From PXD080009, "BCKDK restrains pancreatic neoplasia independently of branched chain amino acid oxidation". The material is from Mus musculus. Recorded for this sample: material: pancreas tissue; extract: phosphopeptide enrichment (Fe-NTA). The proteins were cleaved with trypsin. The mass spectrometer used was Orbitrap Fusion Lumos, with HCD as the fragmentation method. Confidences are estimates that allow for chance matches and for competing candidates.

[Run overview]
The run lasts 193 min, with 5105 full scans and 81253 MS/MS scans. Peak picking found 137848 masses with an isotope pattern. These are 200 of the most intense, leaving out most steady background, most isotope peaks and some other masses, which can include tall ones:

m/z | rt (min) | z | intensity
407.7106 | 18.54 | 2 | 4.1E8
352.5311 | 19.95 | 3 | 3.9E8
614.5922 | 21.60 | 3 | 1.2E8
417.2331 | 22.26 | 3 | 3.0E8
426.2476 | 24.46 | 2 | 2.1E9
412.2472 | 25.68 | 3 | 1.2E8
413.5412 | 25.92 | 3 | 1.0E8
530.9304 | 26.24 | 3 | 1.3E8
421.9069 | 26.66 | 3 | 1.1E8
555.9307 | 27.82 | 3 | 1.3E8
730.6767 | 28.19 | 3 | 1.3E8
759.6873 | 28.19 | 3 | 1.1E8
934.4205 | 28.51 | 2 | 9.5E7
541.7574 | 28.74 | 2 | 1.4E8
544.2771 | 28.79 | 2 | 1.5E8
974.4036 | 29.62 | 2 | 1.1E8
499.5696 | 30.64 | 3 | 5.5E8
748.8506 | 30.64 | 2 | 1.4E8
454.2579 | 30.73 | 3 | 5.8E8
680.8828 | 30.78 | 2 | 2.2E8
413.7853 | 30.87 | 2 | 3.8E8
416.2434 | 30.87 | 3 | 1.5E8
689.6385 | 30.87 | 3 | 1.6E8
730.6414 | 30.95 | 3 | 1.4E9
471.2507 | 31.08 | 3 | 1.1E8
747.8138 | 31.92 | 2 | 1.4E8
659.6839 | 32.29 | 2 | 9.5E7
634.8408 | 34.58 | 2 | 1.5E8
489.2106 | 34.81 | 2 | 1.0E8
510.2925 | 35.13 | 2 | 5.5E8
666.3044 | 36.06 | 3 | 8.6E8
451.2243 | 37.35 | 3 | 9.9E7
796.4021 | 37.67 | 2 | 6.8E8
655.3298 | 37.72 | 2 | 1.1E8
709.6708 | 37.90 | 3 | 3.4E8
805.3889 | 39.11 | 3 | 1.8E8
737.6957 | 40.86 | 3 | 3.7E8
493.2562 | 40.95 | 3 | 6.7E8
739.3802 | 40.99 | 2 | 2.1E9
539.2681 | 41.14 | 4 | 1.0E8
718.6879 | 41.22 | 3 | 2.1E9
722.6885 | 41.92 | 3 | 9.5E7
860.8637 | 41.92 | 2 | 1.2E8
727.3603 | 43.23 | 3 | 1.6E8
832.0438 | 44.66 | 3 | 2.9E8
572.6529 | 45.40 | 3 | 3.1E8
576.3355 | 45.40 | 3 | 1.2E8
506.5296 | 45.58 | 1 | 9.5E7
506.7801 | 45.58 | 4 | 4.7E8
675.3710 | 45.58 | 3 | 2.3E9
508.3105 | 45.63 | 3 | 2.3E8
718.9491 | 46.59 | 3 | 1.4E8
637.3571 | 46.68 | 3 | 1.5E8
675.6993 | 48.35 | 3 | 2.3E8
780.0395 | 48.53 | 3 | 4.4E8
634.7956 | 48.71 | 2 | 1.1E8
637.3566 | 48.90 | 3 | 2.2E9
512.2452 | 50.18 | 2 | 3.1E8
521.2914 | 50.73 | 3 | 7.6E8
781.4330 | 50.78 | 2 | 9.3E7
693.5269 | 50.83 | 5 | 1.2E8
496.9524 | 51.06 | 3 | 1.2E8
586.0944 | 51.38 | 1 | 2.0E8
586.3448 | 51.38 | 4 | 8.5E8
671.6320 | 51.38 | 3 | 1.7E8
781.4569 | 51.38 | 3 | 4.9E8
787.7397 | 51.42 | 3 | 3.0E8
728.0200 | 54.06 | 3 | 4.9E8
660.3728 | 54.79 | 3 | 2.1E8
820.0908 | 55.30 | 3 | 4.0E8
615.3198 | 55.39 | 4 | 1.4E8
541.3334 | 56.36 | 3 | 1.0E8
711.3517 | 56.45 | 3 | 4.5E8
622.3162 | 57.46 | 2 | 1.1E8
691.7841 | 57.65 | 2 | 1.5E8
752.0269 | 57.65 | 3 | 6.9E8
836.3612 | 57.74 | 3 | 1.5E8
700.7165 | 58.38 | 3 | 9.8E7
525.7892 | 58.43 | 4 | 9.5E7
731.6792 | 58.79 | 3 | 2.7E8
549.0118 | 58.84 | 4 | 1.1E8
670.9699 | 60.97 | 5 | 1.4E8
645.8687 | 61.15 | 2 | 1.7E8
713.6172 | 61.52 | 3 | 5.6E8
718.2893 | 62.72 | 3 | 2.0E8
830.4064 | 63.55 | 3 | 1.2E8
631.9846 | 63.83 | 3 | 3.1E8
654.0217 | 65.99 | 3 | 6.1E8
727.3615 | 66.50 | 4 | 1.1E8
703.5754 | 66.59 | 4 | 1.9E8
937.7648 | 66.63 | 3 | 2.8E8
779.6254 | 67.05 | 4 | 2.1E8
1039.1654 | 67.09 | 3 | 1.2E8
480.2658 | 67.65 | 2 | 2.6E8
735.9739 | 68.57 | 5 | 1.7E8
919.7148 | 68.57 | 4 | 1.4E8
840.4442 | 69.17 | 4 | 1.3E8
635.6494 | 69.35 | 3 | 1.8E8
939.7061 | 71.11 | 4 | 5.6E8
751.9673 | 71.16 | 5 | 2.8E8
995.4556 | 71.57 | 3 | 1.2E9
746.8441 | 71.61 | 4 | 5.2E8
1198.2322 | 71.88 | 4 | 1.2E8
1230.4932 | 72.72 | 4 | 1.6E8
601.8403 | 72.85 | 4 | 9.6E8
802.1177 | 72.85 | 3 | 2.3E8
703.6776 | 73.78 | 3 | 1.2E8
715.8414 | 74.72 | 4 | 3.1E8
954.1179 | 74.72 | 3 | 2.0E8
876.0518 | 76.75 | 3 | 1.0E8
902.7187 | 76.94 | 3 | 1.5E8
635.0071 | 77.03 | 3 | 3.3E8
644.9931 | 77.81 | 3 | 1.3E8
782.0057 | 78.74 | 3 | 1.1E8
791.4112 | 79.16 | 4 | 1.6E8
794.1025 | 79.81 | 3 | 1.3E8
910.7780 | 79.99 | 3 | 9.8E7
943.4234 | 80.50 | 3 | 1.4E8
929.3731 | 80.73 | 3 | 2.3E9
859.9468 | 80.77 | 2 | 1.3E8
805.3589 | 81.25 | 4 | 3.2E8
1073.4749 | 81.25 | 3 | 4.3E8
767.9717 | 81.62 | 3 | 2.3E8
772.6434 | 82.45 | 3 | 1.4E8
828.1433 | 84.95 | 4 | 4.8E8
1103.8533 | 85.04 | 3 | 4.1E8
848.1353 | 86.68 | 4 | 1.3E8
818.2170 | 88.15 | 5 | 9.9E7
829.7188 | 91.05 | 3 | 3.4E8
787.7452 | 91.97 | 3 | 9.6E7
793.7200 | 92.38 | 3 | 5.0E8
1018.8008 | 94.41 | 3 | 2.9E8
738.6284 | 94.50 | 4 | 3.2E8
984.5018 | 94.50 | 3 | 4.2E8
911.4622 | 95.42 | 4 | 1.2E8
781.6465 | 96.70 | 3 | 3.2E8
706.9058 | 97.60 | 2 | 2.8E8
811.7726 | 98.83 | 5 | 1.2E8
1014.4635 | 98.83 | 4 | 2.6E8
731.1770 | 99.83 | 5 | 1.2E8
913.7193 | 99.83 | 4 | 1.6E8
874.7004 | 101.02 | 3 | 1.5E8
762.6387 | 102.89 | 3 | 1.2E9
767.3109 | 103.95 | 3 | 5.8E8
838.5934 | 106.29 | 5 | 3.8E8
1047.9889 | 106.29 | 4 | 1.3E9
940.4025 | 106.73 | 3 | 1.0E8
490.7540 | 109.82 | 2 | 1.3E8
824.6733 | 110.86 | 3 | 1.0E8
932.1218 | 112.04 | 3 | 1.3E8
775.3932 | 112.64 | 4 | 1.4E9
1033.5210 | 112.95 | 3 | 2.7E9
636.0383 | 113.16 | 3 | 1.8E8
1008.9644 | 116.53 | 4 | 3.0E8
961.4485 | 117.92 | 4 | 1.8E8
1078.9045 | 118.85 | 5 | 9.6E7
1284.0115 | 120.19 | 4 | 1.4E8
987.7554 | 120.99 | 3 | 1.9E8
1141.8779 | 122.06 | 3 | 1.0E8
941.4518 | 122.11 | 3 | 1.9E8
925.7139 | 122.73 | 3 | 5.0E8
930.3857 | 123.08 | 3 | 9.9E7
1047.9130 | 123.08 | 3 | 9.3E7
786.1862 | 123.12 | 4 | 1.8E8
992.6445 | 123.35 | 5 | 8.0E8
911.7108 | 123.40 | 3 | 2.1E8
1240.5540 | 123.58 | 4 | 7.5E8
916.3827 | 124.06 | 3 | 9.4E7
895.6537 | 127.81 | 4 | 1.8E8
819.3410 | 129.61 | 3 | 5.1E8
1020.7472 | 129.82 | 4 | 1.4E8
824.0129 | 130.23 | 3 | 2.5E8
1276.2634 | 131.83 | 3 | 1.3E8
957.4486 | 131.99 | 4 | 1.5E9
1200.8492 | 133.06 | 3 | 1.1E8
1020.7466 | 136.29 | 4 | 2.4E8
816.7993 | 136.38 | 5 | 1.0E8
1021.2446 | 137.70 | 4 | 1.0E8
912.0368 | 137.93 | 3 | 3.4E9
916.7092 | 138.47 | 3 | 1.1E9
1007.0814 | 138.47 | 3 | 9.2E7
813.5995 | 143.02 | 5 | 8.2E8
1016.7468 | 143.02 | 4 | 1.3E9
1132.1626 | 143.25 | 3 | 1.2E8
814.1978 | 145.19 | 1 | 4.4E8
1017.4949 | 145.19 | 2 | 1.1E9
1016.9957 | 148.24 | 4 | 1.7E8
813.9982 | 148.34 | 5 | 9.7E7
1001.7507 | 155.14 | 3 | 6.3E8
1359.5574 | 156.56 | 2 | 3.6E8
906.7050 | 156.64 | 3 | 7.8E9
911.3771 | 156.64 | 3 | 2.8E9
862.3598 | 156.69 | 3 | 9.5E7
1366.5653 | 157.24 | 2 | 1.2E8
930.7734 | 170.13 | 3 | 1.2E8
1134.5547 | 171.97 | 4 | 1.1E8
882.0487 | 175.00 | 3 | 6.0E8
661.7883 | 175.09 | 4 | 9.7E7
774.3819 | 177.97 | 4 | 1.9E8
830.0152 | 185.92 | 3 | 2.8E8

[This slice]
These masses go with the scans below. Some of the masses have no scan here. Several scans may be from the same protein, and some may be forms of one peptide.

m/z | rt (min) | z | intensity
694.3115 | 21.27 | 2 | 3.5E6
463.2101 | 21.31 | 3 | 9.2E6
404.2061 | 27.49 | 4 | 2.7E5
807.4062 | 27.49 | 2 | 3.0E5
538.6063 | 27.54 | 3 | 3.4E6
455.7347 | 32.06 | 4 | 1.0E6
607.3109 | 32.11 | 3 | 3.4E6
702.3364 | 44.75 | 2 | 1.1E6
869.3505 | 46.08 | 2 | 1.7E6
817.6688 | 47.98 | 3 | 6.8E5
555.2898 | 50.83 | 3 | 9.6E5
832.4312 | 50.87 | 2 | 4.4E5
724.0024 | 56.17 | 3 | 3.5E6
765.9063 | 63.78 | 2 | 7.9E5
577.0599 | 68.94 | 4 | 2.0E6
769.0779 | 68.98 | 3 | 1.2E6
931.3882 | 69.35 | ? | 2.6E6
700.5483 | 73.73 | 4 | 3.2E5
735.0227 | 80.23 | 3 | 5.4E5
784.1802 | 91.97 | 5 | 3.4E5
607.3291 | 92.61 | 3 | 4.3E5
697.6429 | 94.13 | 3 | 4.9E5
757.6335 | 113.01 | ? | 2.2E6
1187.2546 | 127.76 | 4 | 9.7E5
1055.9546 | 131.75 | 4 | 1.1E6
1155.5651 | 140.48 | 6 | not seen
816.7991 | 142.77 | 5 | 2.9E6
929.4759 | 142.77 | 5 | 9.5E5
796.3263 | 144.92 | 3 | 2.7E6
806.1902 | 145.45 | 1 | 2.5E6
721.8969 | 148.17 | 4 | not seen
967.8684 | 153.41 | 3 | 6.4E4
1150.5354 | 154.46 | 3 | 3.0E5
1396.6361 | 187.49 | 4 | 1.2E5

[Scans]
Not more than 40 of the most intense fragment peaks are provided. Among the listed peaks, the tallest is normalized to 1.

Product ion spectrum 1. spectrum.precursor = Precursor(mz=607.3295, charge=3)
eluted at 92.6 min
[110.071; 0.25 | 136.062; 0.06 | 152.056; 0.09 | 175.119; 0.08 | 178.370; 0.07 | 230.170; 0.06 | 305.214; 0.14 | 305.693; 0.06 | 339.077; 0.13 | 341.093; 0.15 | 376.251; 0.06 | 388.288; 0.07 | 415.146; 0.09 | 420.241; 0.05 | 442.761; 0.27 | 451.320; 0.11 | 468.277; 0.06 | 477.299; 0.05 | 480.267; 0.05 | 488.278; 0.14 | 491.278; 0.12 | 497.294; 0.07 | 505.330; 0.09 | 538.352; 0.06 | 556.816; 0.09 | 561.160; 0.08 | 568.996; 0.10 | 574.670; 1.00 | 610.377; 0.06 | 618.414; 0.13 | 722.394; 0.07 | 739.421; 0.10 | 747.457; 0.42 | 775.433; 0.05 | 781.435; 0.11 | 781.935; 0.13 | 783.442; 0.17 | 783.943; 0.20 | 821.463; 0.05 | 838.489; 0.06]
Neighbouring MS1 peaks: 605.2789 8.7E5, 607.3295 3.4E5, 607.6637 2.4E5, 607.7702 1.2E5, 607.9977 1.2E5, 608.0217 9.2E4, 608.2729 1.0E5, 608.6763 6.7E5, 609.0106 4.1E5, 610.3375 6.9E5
Putative IDs:
- [TMTpro]-SLLEHVELPRS[Phospho]R, probability 0.99
Peak labels:
110.071 imm(H)
175.119 y1+
305.214 whole tag
305.693 y5-H3PO4++
442.761 b5++
488.278 y8-H3PO4++
497.294 y4-H3PO4+
505.330 b2+
556.816 b7++
574.670 precursor-H3PO4+++
610.377 y5-H3PO4+
618.414 b3+
739.421 y6-H3PO4+
747.457 b4+
838.489 y7-H3PO4+

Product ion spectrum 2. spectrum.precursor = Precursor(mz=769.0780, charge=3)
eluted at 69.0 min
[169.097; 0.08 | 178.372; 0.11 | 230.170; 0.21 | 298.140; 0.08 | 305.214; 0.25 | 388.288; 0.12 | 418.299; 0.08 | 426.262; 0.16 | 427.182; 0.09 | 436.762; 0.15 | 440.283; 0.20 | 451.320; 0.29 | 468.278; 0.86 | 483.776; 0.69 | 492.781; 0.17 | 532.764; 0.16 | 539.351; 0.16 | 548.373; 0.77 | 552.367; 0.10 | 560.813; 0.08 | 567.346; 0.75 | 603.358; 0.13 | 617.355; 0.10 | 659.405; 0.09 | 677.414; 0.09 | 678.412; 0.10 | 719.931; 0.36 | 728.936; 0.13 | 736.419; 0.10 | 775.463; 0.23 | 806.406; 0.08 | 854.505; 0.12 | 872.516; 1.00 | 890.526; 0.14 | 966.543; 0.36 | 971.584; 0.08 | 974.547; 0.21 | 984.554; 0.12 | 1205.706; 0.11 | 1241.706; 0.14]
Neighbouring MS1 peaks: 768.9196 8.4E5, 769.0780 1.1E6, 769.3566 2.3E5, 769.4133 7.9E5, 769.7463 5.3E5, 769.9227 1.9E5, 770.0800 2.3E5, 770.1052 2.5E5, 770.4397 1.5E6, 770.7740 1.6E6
Putative IDs:
- [TMTpro]-IHRAS[Phospho]DPGLPAEEPK[TMTpro], probability 0.99
Peak labels:
298.140 internal-PAE
305.214 whole tag
418.299 b1+
426.262 b5-H3PO4++
427.182 internal-PAEE
451.320 y1+
483.776 b6-H3PO4++
532.764 b6++
548.373 y2+
560.813 b8-H3PO4++
617.355 b9-H3PO4++
659.405 y3-H2O+
677.414 y3+
736.419 precursor-H3PO4+++
966.543 b6-H3PO4+
974.547 y6+
1241.706 y9+

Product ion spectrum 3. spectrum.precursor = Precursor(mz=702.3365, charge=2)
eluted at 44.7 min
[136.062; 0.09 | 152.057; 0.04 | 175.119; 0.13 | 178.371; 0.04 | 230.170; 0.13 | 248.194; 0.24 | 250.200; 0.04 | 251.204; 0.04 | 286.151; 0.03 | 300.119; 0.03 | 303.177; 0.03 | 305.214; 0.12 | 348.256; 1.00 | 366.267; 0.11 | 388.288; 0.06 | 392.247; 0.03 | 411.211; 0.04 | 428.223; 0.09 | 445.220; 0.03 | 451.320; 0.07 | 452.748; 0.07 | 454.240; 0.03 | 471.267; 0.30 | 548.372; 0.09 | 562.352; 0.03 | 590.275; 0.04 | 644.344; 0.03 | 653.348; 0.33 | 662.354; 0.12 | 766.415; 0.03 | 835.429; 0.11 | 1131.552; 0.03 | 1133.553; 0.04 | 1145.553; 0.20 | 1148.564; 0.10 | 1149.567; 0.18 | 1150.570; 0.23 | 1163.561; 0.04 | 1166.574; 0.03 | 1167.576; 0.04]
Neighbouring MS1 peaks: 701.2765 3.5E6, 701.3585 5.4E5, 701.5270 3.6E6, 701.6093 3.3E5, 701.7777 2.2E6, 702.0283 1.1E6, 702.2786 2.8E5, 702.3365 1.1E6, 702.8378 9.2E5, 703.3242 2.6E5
Putative IDs:
- [TMTpro]-SC[Carbamidomethyl]TLS[Phospho]PAQR, probability 0.98
Peak labels:
175.119 y1+
286.151 y2-NH3+
303.177 y2+
305.214 whole tag
392.247 b1+
454.240 y4-NH3+
471.267 y4+
653.348 precursor-H3PO4++
766.415 b4+
835.429 b5-H3PO4+

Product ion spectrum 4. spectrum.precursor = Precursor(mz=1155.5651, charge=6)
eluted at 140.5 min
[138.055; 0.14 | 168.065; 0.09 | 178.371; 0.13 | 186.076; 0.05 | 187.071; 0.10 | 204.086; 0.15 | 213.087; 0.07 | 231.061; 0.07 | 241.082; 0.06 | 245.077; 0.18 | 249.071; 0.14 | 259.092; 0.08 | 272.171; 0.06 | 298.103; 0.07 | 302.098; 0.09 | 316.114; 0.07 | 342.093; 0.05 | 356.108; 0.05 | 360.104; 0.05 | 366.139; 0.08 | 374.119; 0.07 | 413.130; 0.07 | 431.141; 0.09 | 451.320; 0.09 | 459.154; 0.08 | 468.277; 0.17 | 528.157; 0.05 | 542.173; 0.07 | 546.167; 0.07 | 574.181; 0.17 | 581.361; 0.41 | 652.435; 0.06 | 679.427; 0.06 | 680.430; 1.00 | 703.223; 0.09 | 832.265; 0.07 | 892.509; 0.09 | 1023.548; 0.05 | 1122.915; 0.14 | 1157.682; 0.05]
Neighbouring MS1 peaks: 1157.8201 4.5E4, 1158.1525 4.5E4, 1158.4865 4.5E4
Putative IDs: no confident match

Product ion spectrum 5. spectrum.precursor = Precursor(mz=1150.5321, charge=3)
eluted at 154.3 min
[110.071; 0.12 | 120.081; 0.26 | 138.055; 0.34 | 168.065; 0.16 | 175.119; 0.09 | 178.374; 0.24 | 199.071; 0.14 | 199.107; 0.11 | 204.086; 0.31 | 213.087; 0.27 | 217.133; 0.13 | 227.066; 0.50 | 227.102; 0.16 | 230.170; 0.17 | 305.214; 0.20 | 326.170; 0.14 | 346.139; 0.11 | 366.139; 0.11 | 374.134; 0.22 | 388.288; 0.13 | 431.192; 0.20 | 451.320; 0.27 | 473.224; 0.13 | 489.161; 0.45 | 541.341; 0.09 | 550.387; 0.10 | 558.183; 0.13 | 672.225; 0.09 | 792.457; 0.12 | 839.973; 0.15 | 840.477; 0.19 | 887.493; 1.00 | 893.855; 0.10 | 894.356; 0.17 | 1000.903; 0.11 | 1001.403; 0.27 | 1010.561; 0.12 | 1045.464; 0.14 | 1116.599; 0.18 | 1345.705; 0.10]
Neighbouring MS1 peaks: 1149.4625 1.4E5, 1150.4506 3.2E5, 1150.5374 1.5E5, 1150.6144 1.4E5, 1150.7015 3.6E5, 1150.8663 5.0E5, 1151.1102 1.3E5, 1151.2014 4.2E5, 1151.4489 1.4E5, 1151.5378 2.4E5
Putative IDs:
- [Acetyl]-S[Phospho]DFDSNPFADPDLNNPFK[TMTpro]DPSVTQVTR, probability 0.90
Peak labels:
120.081 imm(F)
175.119 y1+
227.066 b2-H3PO4+
305.214 whole tag
326.170 internal-PDL
374.134 b3-H3PO4+
431.192 internal-PFAD
489.161 b4-H3PO4+
792.457 internal-PFK[TMTpro]D
839.973 y12++
840.477 y12++ isotope
887.493 y8+
1010.561 y15++
1116.599 y17++

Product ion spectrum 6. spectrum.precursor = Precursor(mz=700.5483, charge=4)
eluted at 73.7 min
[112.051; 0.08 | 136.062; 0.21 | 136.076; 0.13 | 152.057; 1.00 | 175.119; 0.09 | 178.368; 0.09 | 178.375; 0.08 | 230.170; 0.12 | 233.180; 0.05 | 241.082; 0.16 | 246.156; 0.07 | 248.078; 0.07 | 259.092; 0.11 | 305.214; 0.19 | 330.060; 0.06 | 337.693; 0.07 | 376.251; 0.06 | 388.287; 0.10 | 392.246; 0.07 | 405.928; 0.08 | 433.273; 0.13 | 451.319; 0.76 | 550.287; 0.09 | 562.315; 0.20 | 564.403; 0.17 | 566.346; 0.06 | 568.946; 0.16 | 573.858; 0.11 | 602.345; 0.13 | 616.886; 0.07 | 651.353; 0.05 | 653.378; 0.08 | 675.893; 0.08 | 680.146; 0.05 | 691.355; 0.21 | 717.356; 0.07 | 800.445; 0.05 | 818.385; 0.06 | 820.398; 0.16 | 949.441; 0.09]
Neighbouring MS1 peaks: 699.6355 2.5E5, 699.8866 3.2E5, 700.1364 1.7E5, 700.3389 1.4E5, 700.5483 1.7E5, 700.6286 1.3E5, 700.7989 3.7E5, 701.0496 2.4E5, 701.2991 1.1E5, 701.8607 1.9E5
Putative IDs:
- [TMTpro]-GAEEEEEEEDDDS[Phospho]EEEIK[TMTpro], probability 0.90
Peak labels:
305.214 whole tag
433.273 b2+
451.319 y1+
562.315 b3+
564.403 y2+
691.355 b4+
820.398 b5+
949.441 b6+

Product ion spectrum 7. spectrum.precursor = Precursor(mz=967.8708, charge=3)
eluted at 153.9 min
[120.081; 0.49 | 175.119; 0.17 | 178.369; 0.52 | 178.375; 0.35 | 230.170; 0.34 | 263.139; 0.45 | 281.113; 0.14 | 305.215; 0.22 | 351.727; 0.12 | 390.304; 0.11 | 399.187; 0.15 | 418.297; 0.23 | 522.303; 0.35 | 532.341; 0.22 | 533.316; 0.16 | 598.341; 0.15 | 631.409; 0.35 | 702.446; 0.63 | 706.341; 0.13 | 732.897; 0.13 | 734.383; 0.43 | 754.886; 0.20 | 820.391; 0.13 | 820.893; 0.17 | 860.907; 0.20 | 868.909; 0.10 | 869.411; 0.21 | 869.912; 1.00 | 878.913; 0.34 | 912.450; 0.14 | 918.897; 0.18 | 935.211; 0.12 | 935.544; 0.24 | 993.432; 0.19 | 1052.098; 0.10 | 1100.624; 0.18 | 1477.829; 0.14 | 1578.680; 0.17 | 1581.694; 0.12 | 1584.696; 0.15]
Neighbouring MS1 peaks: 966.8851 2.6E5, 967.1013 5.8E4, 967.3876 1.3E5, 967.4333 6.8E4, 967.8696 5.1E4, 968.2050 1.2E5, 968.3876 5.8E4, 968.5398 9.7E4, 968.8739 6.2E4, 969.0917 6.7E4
Putative IDs:
- [TMTpro]-LNVAPVSDIIEIK[TMTpro]S[Phospho]PDTFVR, probability 0.90
Peak labels:
120.081 imm(F)
175.119 y1+
305.215 whole tag
390.304 a1+
399.187 internal-PVSD
418.297 b1+
522.303 y4+
532.341 b2+
631.409 b3+
702.446 b4+
734.383 y6+
935.211 precursor-H3PO4+++
935.544 precursor-H3PO4+++ isotope
1100.624 b8+
1477.829 y10-H3PO4+

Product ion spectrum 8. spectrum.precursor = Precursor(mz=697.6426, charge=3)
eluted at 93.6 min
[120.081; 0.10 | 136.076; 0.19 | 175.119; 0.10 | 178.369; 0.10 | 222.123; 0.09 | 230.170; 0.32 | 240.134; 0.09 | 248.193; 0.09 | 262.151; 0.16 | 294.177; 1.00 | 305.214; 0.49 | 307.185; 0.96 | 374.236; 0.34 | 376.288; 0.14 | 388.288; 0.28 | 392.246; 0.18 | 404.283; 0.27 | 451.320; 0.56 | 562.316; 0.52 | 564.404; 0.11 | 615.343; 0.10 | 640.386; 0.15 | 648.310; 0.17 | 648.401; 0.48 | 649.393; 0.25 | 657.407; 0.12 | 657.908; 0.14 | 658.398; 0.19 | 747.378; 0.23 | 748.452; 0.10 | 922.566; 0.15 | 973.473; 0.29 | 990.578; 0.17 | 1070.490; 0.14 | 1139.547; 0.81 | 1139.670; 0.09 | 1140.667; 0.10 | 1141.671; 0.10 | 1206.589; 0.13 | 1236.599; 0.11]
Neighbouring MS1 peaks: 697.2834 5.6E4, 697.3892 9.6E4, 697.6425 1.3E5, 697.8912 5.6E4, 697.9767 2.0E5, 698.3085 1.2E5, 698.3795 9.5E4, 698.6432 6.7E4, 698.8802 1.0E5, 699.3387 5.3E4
Putative IDs:
- [TMTpro]-STS[Phospho]PPPS[Phospho]PEVWAESR, probability 0.90
- [TMTpro]-ST[Phospho]SPPPS[Phospho]PEVWAESR, probability 0.05
Positional isomers that this scan does not fully resolve.
Peak labels (first sequence):
175.119 y1+
262.151 y2+
305.214 whole tag
392.246 b1+
562.316 b3-H3PO4+
648.310 y5+
747.378 y6+
973.473 y8+
1139.547 y10-H3PO4+
1236.599 y11-H3PO4+

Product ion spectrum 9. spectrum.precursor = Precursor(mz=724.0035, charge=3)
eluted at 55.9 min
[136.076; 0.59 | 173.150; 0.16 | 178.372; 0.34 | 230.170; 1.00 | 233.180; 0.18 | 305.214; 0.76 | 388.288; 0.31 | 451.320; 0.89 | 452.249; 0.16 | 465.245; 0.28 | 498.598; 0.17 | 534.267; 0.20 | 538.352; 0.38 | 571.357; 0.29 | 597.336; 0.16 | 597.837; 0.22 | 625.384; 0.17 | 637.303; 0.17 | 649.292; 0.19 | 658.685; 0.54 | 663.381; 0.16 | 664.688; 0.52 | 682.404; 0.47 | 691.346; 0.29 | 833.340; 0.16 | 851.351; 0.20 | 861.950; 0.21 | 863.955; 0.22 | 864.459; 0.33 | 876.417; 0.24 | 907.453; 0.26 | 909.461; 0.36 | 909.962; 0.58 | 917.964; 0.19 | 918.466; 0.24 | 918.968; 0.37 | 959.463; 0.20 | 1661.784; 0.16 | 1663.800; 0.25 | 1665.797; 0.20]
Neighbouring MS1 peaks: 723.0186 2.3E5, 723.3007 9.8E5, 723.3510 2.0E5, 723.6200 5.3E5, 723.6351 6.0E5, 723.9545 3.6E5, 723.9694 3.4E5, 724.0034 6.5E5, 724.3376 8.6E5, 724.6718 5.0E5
Putative IDs:
- [TMTpro]-C[Carbamidomethyl]S[Phospho]DS[Phospho]DEEK[TMTpro]K[TMTpro], probability 0.99
Peak labels:
305.214 whole tag
451.320 y1+
465.245 b1+
534.267 b2-H3PO4+
571.357 y4++
649.292 b3-H3PO4+
663.381 y6-H3PO4++
691.346 precursor-H3PO4+++
851.351 b8-H2O++

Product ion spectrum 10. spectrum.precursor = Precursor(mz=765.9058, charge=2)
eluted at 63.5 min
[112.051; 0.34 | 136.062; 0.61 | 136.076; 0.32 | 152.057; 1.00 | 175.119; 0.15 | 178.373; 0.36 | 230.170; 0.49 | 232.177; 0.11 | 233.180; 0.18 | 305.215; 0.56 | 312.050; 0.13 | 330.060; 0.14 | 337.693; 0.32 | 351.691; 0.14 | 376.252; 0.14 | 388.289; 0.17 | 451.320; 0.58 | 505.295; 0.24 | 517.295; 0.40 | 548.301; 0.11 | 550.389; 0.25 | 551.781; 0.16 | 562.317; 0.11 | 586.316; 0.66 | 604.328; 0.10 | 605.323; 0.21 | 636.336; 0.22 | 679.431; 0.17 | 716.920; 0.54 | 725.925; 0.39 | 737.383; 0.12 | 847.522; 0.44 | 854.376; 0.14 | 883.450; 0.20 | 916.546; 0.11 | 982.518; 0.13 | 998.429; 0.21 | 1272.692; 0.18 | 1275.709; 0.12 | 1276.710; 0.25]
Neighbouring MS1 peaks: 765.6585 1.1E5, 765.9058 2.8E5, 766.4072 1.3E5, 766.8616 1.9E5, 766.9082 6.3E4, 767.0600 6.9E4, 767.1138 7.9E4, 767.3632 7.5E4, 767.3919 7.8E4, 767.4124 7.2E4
Putative IDs:
- [TMTpro]-PDS[Phospho]PAEVK[TMTpro], probability 0.99
Peak labels:
305.215 whole tag
451.320 y1+
517.295 b2+
550.389 y2+
586.316 b3-H3PO4+
679.431 y3+
716.920 precursor-H3PO4++
847.522 y5+
883.450 b6-H3PO4+
916.546 y6-H3PO4+
982.518 b7-H3PO4+

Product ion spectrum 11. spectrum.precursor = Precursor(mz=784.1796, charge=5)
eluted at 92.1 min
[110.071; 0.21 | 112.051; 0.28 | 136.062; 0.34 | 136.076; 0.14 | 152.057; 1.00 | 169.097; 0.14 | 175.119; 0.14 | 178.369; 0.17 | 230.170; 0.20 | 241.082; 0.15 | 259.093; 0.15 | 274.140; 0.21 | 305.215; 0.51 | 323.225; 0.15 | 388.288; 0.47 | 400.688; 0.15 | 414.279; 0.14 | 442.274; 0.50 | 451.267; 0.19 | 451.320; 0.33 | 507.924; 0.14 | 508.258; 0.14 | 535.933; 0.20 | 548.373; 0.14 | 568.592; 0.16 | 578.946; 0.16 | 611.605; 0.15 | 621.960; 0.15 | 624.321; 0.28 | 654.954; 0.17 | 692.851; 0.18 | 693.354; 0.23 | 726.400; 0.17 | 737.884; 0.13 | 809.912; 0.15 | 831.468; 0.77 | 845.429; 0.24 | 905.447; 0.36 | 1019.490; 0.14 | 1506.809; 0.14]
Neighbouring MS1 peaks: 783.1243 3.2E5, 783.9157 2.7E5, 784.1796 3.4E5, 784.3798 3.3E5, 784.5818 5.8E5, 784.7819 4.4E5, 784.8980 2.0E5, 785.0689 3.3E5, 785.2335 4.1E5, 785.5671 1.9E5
Putative IDs:
- [TMTpro]-HC[Carbamidomethyl]S[Phospho]EEK[TMTpro]EDEEYMPIK[TMTpro]NPNQDIYR, probability 0.85
Peak labels:
110.071 imm(H)
136.076 imm(Y)
175.119 y1+
305.215 whole tag
400.688 b4-H3PO4++
414.279 a1+
442.274 b1+
451.267 y3+
568.592 b8+++
611.605 b9+++
726.400 y9++
831.468 y11++
905.447 y7+
1019.490 y8+

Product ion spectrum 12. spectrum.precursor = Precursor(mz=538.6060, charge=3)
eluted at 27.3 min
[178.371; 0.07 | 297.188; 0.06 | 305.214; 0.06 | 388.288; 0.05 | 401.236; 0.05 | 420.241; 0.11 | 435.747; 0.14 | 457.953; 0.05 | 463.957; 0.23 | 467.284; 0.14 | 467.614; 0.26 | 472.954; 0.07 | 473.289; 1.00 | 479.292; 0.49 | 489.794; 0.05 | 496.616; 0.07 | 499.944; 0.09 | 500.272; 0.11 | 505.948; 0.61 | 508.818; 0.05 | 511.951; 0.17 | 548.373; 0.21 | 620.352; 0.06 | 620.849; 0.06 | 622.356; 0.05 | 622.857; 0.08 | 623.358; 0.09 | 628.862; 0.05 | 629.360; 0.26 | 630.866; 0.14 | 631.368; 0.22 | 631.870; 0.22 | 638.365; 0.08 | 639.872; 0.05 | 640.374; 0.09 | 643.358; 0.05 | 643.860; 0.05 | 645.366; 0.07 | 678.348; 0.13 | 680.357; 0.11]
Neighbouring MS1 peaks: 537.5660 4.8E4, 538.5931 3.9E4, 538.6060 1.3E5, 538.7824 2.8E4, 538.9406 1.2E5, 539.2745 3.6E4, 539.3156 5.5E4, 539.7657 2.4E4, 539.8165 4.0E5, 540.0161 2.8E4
Putative IDs:
- [TMTpro]-DRS[Phospho]RS[Phospho]PK[TMTpro], probability 0.99
Peak labels:
305.214 whole tag
401.236 b4-H3PO4++
420.241 b1+
505.948 precursor-H3PO4+++
548.373 y2+
645.366 b3-H3PO4+

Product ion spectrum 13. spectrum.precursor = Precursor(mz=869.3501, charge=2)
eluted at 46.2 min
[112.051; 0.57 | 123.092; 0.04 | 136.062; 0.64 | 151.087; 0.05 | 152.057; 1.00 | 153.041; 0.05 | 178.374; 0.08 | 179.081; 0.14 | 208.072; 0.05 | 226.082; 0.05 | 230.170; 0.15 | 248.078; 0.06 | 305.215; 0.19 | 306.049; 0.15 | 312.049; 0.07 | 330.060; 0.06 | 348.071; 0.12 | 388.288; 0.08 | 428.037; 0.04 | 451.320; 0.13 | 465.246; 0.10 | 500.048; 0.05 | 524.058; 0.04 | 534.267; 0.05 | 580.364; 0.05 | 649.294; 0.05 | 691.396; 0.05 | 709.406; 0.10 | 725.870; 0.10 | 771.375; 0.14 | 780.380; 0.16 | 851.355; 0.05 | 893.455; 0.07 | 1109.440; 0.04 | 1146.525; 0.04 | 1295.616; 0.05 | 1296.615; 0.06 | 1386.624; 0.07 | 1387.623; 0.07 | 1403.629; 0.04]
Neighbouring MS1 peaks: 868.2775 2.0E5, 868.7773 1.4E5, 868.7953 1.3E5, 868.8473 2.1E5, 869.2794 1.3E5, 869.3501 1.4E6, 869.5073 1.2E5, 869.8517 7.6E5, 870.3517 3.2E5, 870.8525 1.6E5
Putative IDs:
- [TMTpro]-C[Carbamidomethyl]S[Phospho]DS[Phospho]DEEK[TMTpro], probability 0.90
Peak labels:
305.215 whole tag
451.320 y1+
465.246 b1+
534.267 b2-H3PO4+
580.364 y2+
649.294 b3-H3PO4+
691.396 y3-H2O+
709.406 y3+
893.455 y5-H3PO4+

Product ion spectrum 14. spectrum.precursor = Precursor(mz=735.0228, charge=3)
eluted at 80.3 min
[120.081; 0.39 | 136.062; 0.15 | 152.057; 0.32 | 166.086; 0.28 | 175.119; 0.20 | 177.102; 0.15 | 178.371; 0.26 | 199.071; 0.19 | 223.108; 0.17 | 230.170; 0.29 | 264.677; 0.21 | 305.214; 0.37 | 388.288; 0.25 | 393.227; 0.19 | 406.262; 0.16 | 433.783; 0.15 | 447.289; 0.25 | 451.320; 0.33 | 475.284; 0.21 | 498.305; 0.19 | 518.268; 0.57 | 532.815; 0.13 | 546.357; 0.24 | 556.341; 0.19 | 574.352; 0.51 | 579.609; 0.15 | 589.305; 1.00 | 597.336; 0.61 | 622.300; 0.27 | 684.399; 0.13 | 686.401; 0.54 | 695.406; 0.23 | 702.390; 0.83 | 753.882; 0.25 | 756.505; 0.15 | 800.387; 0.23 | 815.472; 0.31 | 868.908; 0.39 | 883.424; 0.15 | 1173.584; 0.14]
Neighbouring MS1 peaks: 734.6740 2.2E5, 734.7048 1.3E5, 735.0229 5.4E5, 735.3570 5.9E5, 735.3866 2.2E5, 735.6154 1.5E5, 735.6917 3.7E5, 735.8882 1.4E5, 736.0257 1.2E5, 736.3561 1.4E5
Putative IDs:
- [TMTpro]-TS[Phospho]VQTEDDQLIAGQSAR, probability 0.98
Peak labels:
175.119 y1+
305.214 whole tag
406.262 b1+
475.284 b2-H3PO4+
518.268 y5+
574.352 b3-H3PO4+
589.305 y6+
702.390 y7+
800.387 b4+
815.472 y8+
883.424 b5-H2O+
1173.584 y11+

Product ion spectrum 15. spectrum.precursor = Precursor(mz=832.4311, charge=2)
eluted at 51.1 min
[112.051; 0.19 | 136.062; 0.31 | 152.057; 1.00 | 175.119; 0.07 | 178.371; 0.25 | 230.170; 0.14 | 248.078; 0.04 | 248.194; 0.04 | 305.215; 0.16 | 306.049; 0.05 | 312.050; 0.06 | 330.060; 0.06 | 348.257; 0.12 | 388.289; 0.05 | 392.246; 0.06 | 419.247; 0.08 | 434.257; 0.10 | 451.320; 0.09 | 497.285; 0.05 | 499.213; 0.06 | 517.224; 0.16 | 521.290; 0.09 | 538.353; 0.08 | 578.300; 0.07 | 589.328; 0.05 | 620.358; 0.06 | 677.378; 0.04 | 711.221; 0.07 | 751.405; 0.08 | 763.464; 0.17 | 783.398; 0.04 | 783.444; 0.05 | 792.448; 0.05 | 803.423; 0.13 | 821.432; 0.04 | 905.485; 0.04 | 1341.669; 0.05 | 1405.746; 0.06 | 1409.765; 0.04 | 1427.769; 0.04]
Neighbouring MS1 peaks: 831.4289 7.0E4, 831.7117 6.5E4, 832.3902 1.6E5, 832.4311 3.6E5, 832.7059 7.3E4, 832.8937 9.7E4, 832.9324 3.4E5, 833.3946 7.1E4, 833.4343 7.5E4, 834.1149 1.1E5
Putative IDs:
- [TMTpro]-ESVGGS[Phospho]PQSK[TMTpro], probability 0.99
Peak labels:
305.215 whole tag
434.257 b1+
451.320 y1+
521.290 b2+
538.353 y2+
620.358 b3+
677.378 b4+
763.464 y4+
783.444 precursor-H3PO4++
803.423 b6-H3PO4+

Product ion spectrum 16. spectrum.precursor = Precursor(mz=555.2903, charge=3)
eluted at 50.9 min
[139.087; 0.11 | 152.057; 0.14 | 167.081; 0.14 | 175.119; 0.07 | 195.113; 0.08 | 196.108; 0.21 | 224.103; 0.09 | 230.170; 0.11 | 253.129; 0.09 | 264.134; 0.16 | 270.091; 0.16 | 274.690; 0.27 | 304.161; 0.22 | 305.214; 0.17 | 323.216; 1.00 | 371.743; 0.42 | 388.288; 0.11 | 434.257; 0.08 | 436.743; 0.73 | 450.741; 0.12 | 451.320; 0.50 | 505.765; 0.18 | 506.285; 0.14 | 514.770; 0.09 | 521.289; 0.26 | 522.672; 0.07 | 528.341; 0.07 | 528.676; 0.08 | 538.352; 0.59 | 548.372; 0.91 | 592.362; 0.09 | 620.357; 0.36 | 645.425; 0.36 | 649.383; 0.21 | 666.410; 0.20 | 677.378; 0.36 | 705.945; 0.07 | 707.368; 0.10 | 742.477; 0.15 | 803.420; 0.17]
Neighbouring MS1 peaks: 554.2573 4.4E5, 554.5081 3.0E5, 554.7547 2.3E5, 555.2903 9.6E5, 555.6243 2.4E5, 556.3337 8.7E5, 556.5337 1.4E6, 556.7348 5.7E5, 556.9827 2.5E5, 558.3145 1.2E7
The same neutral mass as scan 15, in a different charge state and at about the same time. Shared peaks include scan 15's b1+, b2+, b3+, b4+, y1+ and y2+.
Putative IDs:
- [TMTpro]-ESVGGS[Phospho]PQSK[TMTpro], probability 0.99
Peak labels:
305.214 whole tag
434.257 b1+
451.320 y1+
521.289 b2+
538.352 y2+
592.362 a3+
620.357 b3+
649.383 y3-NH3+
666.410 y3+
677.378 b4+
803.420 b6-H3PO4+

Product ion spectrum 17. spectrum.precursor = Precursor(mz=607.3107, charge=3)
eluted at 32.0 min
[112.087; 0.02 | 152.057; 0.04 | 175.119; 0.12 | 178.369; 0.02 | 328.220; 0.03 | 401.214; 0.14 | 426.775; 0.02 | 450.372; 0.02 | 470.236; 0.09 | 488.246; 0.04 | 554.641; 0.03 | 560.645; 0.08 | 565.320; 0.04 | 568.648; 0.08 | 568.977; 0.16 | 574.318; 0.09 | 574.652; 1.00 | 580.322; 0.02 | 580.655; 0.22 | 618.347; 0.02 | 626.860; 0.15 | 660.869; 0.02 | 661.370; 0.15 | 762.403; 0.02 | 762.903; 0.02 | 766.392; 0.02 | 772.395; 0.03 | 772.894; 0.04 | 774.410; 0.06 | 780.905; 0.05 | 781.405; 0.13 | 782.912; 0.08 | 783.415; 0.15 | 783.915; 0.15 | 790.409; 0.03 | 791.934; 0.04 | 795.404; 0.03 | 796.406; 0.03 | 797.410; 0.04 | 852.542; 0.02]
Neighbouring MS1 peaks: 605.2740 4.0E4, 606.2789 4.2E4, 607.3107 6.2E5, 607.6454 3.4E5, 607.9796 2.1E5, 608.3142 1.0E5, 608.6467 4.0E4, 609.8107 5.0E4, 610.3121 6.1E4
Putative IDs:
- [TMTpro]-K[TMTpro]DREDS[Phospho]PER, probability 0.99
Peak labels:
112.087 imm(R-NH3)
175.119 y1+
401.214 y3+
426.775 b2++
470.236 y4-H3PO4+
574.652 precursor-H3PO4+++
618.347 b5-NH3++
626.860 b5++
661.370 b6-H3PO4++
852.542 b2+

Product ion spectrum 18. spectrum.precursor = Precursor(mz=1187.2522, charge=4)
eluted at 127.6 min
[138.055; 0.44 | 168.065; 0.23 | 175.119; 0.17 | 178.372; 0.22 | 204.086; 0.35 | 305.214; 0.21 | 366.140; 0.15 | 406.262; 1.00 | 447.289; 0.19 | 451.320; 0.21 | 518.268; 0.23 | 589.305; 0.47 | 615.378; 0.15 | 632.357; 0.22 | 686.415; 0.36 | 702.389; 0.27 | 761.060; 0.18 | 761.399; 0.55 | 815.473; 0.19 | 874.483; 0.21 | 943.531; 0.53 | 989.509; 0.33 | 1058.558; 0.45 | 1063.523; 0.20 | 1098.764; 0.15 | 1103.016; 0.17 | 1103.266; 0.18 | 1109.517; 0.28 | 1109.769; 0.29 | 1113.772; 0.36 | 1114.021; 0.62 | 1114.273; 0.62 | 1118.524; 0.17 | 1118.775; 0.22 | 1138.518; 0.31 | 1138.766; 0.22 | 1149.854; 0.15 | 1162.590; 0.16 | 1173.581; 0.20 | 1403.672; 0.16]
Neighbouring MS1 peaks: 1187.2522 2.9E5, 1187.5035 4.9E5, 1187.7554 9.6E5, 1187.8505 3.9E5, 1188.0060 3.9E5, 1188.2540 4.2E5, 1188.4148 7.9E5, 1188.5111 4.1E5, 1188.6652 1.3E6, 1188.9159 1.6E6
Putative IDs:
- [TMTpro]-TPEELDDS[Phospho]DFETEDFDVRS[Phospho]RTS[Phospho]VQTEDDQLIAGQSAR, probability 0.25
- [TMTpro]-TPEELDDS[Phospho]DFETEDFDVRSRT[Phospho]S[Phospho]VQTEDDQLIAGQSAR, probability 0.10
- [TMTpro]-TPEELDDS[Phospho]DFET[Phospho]EDFDVRSRTS[Phospho]VQTEDDQLIAGQSAR, probability 0.10
- [TMTpro]-TPEELDDS[Phospho]DFETEDFDVRS[Phospho]RT[Phospho]SVQTEDDQLIAGQSAR, probability 0.10
Positional isomers that this scan does not fully resolve.
Peak labels (first sequence):
175.119 y1+
305.214 whole tag
406.262 b1+
518.268 y5+
589.305 y6+
632.357 b3+
702.389 y7+
761.399 b4+
815.473 y8+
874.483 b5+
943.531 y9+
989.509 b6+
1058.558 y10+
1173.581 y11+
1403.672 y13+

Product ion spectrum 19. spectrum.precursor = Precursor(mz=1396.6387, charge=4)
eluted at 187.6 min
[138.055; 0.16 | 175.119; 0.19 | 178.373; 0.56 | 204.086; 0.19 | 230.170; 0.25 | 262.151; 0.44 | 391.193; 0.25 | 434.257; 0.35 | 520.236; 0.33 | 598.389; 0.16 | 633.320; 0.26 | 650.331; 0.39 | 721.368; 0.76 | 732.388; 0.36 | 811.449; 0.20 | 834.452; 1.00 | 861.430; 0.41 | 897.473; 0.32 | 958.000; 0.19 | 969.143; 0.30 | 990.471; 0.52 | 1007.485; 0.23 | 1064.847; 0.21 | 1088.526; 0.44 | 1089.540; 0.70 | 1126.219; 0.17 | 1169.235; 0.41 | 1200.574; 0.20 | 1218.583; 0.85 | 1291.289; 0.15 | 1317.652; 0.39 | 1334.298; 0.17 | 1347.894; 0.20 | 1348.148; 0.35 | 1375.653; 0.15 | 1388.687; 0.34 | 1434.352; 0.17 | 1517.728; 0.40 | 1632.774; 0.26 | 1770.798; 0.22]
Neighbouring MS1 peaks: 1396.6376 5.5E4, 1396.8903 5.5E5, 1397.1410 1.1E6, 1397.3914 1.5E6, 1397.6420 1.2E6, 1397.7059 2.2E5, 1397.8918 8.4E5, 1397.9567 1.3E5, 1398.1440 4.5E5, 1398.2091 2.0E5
Putative IDs: no reliable match

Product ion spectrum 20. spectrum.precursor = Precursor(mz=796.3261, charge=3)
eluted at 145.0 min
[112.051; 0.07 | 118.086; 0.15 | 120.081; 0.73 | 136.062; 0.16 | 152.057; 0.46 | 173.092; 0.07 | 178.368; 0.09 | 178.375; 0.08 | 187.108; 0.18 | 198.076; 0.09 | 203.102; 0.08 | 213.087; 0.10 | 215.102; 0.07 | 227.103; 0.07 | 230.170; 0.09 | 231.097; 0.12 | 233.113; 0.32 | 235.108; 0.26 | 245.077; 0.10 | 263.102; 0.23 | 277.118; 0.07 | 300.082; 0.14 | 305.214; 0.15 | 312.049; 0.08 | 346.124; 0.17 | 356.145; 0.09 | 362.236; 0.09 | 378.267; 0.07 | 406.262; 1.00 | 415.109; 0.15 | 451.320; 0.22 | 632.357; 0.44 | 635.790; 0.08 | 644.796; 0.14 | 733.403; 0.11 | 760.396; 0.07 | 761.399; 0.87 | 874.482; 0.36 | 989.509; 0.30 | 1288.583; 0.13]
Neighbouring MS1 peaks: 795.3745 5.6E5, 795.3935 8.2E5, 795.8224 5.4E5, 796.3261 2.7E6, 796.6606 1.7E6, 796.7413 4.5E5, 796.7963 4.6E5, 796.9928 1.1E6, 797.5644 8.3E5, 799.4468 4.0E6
Putative IDs:
- [TMTpro]-TPEELDDS[Phospho]DFETEDFDV, probability 0.98
Peak labels:
118.086 y1+
120.081 imm(F)
203.102 internal-ET-CO
213.087 internal-ET-H2O
215.102 y2-H2O+
227.103 internal-PE
231.097 internal-ET
233.113 y2+
235.108 internal-DF-CO
245.077 internal-ED
263.102 internal-DF
277.118 internal-FE
305.214 whole tag
346.124 internal-TED
356.145 internal-PEE
378.267 a1+
406.262 b1+
632.357 b3+
733.403 a4+
761.399 b4+
874.482 b5+
989.509 b6+
1288.583 b9-H3PO4+

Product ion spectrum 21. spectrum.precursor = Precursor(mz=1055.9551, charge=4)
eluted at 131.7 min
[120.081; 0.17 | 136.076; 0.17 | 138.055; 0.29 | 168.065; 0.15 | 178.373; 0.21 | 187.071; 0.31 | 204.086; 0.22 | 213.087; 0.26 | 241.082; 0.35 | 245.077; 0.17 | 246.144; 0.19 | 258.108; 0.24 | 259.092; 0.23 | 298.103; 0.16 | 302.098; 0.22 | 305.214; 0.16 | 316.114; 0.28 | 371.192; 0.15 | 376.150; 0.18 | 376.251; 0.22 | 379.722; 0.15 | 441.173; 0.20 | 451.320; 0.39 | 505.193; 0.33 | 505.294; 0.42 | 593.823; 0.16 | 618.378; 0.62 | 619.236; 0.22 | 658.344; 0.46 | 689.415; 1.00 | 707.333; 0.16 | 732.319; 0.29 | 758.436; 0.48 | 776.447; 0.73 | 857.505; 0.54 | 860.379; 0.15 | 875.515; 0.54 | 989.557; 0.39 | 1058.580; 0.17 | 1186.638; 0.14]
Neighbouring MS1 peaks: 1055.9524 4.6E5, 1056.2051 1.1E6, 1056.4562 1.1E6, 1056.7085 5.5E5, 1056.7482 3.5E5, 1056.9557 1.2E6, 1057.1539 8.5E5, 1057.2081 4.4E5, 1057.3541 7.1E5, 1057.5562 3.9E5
Putative IDs:
- [TMTpro]-AELASVNS[Phospho]QEVEDEGEEEGVDGEEAPDYENLQELN, probability 0.90
Peak labels:
136.076 imm(Y)
187.071 internal-EG
213.087 internal-PD
241.082 internal-EE-H2O
245.077 internal-ED
246.144 y2+
258.108 internal-QE
259.092 internal-EE
298.103 internal-EGE-H2O
302.098 internal-DEG
305.214 whole tag
316.114 internal-EGE
371.192 internal-LQE
376.150 internal-PDY
376.251 b1+
505.193 internal-PDYE
505.294 b2+
618.378 b3+
619.236 internal-PDYEN
689.415 b4+
732.319 internal-PDYENL
758.436 b5-H2O+
776.447 b5+
857.505 b6-H2O+
875.515 b6+
989.557 b7+
1058.580 b8-H3PO4+
1186.638 b9-H3PO4+

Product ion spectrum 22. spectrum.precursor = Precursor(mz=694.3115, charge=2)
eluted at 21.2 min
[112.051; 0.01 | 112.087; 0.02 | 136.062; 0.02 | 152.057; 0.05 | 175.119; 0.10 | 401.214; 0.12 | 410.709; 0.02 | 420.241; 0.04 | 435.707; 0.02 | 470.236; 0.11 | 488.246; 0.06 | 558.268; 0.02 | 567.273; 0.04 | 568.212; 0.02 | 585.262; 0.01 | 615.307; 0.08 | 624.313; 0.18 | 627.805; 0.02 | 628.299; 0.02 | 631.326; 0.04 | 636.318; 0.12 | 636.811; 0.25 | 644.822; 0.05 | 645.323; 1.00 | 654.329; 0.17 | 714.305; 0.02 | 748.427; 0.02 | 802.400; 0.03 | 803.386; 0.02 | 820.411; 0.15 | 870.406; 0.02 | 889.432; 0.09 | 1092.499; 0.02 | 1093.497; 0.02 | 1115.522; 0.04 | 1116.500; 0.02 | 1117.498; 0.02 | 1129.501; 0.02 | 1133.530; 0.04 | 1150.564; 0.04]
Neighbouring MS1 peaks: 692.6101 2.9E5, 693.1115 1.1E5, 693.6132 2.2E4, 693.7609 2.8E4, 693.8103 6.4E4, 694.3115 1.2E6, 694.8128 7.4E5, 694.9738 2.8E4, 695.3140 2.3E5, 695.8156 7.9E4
Compared with scan 17, this peptide measures about 432.30 Da lighter. Shared peaks include that scan's y1+ and y3+. Shifted by that mass, divided by the ion's charge: scan 17's b2+ to 420.241 (b1+ here), b5++ to 410.709 (b4++ here).
Putative IDs:
- [TMTpro]-DREDS[Phospho]PER, probability 0.99
Peak labels:
112.087 imm(R-NH3)
175.119 y1+
401.214 y3+
410.709 b4++
420.241 b1+
435.707 y7-H3PO4++
470.236 y4-H3PO4+
558.268 b7-H3PO4++
568.212 y4+
585.262 y5-H3PO4+
645.323 precursor-H3PO4++
714.305 y6-H3PO4+
802.400 b4-H2O+
803.386 b4-NH3+
820.411 b4+
870.406 y7-H3PO4+
889.432 b5-H3PO4+
1115.522 b7-H3PO4+

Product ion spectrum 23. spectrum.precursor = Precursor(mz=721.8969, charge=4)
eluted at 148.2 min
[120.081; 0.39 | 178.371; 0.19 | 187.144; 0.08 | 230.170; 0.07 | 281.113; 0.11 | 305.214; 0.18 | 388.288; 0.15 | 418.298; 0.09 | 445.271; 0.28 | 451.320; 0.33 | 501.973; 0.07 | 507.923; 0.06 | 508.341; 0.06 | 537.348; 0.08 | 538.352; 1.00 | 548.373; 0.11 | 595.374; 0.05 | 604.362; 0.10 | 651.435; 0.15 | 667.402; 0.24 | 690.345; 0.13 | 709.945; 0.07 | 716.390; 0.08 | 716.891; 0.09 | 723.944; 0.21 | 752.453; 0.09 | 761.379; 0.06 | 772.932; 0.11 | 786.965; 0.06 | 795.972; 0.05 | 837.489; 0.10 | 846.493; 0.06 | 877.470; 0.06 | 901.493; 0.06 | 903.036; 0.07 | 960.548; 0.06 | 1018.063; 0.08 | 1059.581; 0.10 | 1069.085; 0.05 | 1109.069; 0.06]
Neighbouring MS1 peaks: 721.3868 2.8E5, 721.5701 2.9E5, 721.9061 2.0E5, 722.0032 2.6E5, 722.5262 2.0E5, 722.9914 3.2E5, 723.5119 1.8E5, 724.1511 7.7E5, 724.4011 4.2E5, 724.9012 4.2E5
Putative IDs:
- [TMTpro]-LGELS[Phospho]DK[TMTpro]IGSTIDDTISK[TMTpro], probability 0.99
Peak labels:
305.214 whole tag
418.298 b1+
451.320 y1+
538.352 y2+
604.362 b3+
651.435 y3+
667.402 b7-H3PO4++
716.390 b7++
716.891 b7++ isotope
723.944 b8-H3PO4++
752.453 b9-H3PO4++
772.932 b8++
795.972 b10-H3PO4++
846.493 b11-H3PO4++
901.493 b6-H3PO4+
903.036 b12-H3PO4++
960.548 b13-H3PO4++
1018.063 b14-H3PO4++
1109.069 b15-NH3++

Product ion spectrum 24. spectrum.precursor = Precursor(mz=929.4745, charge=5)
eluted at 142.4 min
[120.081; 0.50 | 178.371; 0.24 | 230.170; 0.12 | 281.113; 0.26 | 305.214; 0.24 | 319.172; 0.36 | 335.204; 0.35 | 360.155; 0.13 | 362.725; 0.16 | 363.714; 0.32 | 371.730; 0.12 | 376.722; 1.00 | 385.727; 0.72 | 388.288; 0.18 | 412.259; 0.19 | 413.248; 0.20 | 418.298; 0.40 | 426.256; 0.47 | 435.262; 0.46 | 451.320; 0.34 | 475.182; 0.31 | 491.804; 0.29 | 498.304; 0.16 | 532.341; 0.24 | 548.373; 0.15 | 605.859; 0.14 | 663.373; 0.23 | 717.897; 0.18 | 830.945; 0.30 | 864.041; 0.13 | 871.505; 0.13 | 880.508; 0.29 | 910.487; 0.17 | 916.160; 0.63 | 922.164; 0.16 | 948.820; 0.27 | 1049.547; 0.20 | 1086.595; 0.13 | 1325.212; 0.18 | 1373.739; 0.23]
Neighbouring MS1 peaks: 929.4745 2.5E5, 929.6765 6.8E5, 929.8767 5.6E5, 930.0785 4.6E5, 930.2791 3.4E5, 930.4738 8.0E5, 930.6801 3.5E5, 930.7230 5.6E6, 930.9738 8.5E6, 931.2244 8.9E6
Putative IDs:
- [TMTpro]-INHTVILDDPFDDPPDLLIPDRS[Phospho]PEPTK[TMTpro]EQLDSGR, probability 0.90
Peak labels:
120.081 imm(F)
305.214 whole tag
319.172 y3+
335.204 b3++
360.155 internal-DPF
376.722 b4-H2O++
385.727 b4++
418.298 b1+
426.256 b5-H2O++
435.262 b5++
475.182 internal-DDPF
491.804 b6++
532.341 b2+
605.859 b8++
663.373 b9++
717.897 y10++
830.945 y12++
948.820 y22+++
1049.547 y16-H3PO4++
1325.212 y21-H3PO4++
1373.739 y22-H3PO4++

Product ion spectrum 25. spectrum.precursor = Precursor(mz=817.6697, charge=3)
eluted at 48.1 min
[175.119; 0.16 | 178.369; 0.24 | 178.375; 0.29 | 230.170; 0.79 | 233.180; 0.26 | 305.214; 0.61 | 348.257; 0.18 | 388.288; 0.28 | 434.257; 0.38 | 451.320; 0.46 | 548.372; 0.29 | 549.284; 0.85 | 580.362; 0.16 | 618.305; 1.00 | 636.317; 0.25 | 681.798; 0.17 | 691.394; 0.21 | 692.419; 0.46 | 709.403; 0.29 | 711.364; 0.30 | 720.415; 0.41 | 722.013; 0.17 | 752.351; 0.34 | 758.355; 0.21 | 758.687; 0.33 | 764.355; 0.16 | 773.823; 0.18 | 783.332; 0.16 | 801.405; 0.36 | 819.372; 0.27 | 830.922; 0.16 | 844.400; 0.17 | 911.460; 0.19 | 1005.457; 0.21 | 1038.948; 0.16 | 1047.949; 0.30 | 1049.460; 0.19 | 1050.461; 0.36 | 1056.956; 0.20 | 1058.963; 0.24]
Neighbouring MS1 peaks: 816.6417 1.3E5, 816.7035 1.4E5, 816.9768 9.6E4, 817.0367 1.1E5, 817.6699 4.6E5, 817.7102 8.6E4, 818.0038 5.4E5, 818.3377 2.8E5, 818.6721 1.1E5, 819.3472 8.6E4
Compared with scan 13, the neutral mass is about 713.30 Da heavier. The peaks in common include that scan's y1+, y2+ and y3+.
Putative IDs:
- [TMTpro]-EDS[Phospho]PERC[Carbamidomethyl]S[Phospho]DSDEEK[TMTpro], probability 0.50
- [TMTpro]-EDS[Phospho]PERC[Carbamidomethyl]SDS[Phospho]DEEK[TMTpro], probability 0.30
- [TMTpro]-EDSPERC[Carbamidomethyl]S[Phospho]DS[Phospho]DEEK[TMTpro], probability 0.15
Positional isomers that this scan does not fully resolve.
Peak labels (first sequence):
305.214 whole tag
434.257 b1+
451.320 y1+
549.284 b2+
580.362 y2+
618.305 b3-H3PO4+
691.394 y3-H2O+
709.403 y3+
819.372 y11-H3PO4++
844.400 b5-H3PO4+
911.460 y5+

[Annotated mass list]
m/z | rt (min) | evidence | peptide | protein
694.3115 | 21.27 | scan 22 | [TMTpro]-DREDS[Phospho]PER | Clint1
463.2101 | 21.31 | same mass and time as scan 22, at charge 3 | [TMTpro]-DREDS[Phospho]PER | Clint1
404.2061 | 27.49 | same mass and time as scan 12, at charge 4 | [TMTpro]-DRS[Phospho]RS[Phospho]PK[TMTpro] | Ppil4
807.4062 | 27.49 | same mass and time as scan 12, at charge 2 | [TMTpro]-DRS[Phospho]RS[Phospho]PK[TMTpro] | Ppil4
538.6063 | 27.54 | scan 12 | [TMTpro]-DRS[Phospho]RS[Phospho]PK[TMTpro] | Ppil4
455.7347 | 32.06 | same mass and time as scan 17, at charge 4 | [TMTpro]-K[TMTpro]DREDS[Phospho]PER | Clint1
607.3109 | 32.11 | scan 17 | [TMTpro]-K[TMTpro]DREDS[Phospho]PER | Clint1
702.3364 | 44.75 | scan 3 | [TMTpro]-SC[Carbamidomethyl]TLS[Phospho]PAQR | Cbfa2t3
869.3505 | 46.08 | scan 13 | [TMTpro]-C[Carbamidomethyl]S[Phospho]DS[Phospho]DEEK[TMTpro] | Clint1
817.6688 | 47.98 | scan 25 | [TMTpro]-EDS[Phospho]PERC[Carbamidomethyl]S[Phospho]DSDEEK[TMTpro] (site uncertain) | Clint1
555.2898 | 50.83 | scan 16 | [TMTpro]-ESVGGS[Phospho]PQSK[TMTpro] | Dmtn
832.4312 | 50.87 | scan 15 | [TMTpro]-ESVGGS[Phospho]PQSK[TMTpro] | Dmtn
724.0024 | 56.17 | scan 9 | [TMTpro]-C[Carbamidomethyl]S[Phospho]DS[Phospho]DEEK[TMTpro]K[TMTpro] | Clint1
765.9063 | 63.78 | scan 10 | [TMTpro]-PDS[Phospho]PAEVK[TMTpro] | Cbfa2t3
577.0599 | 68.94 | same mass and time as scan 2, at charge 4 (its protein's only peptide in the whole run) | [TMTpro]-IHRAS[Phospho]DPGLPAEEPK[TMTpro] | Cad (rests on one peptide)
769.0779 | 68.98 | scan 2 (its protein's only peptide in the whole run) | [TMTpro]-IHRAS[Phospho]DPGLPAEEPK[TMTpro] | Cad (rests on one peptide)
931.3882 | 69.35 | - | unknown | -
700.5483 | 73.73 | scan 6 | [TMTpro]-GAEEEEEEEDDDS[Phospho]EEEIK[TMTpro] | Dmtn
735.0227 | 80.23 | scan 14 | [TMTpro]-TS[Phospho]VQTEDDQLIAGQSAR | Ctnna1 (or a close relative)
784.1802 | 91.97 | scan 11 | [TMTpro]-HC[Carbamidomethyl]S[Phospho]EEK[TMTpro]EDEEYMPIK[TMTpro]NPNQDIYR | Ppil4
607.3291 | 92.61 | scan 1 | [TMTpro]-SLLEHVELPRS[Phospho]R | Dmtn
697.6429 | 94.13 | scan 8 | [TMTpro]-STS[Phospho]PPPS[Phospho]PEVWAESR (site uncertain) | Dmtn
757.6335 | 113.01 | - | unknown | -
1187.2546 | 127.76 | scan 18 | [TMTpro]-TPEELDDS[Phospho]DFETEDFDVRS[Phospho]RTS[Phospho]VQTEDDQLIAGQSAR (only a guess) | Ctnna1, if the peptide is right
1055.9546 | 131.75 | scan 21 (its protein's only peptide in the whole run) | [TMTpro]-AELASVNS[Phospho]QEVEDEGEEEGVDGEEAPDYENLQELN | Lat (rests on one peptide)
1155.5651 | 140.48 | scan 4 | unknown | -
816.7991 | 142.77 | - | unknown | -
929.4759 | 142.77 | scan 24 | [TMTpro]-INHTVILDDPFDDPPDLLIPDRS[Phospho]PEPTK[TMTpro]EQLDSGR | Ppil4
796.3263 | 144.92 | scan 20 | [TMTpro]-TPEELDDS[Phospho]DFETEDFDV | Ctnna1
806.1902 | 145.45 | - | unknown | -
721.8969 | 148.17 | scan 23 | [TMTpro]-LGELS[Phospho]DK[TMTpro]IGSTIDDTISK[TMTpro] | Clint1
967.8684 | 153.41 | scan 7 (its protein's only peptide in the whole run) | [TMTpro]-LNVAPVSDIIEIK[TMTpro]S[Phospho]PDTFVR | Etfa (rests on one peptide)
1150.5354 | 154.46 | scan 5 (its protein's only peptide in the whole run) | [Acetyl]-S[Phospho]DFDSNPFADPDLNNPFK[TMTpro]DPSVTQVTR | Scamp1 (rests on one peptide)
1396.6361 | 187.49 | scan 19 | unknown | -

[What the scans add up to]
- Scans 1, 6, 8, 15 and 16: 4 peptides of Dematin (Dmtn, Q9WV69). These scans cover residues 71-82, 90-104, 151-160 and 214-231 of its 405 residues.
- Scans 3 and 10: 2 peptides of Protein CBFA2T3 (Cbfa2t3, O54972). These scans cover residues 37-44 and 293-301 of its 620 residues.
- Scans 9, 13, 17, 22, 23 and 25: 6 peptides of Clathrin interactor 1 (Clint1, Q99KN9). These scans cover residues 209-226 and 230-247 of its 631 residues.
- Scans 11, 12 and 24: 3 peptides of Peptidyl-prolyl cis-trans isomerase-like 4 (Ppil4, Q9CXG3). These scans cover residues 156-190, 391-413 and 475-481 of its 492 residues.
- Scans 14 and 20: 2 peptides of Catenin alpha-1 (Ctnna1, P26231). These scans cover residues 634-650 and 654-670 of its 906 residues. 1 of the peptides could also come from a close relative. Scan 18 may belong here too.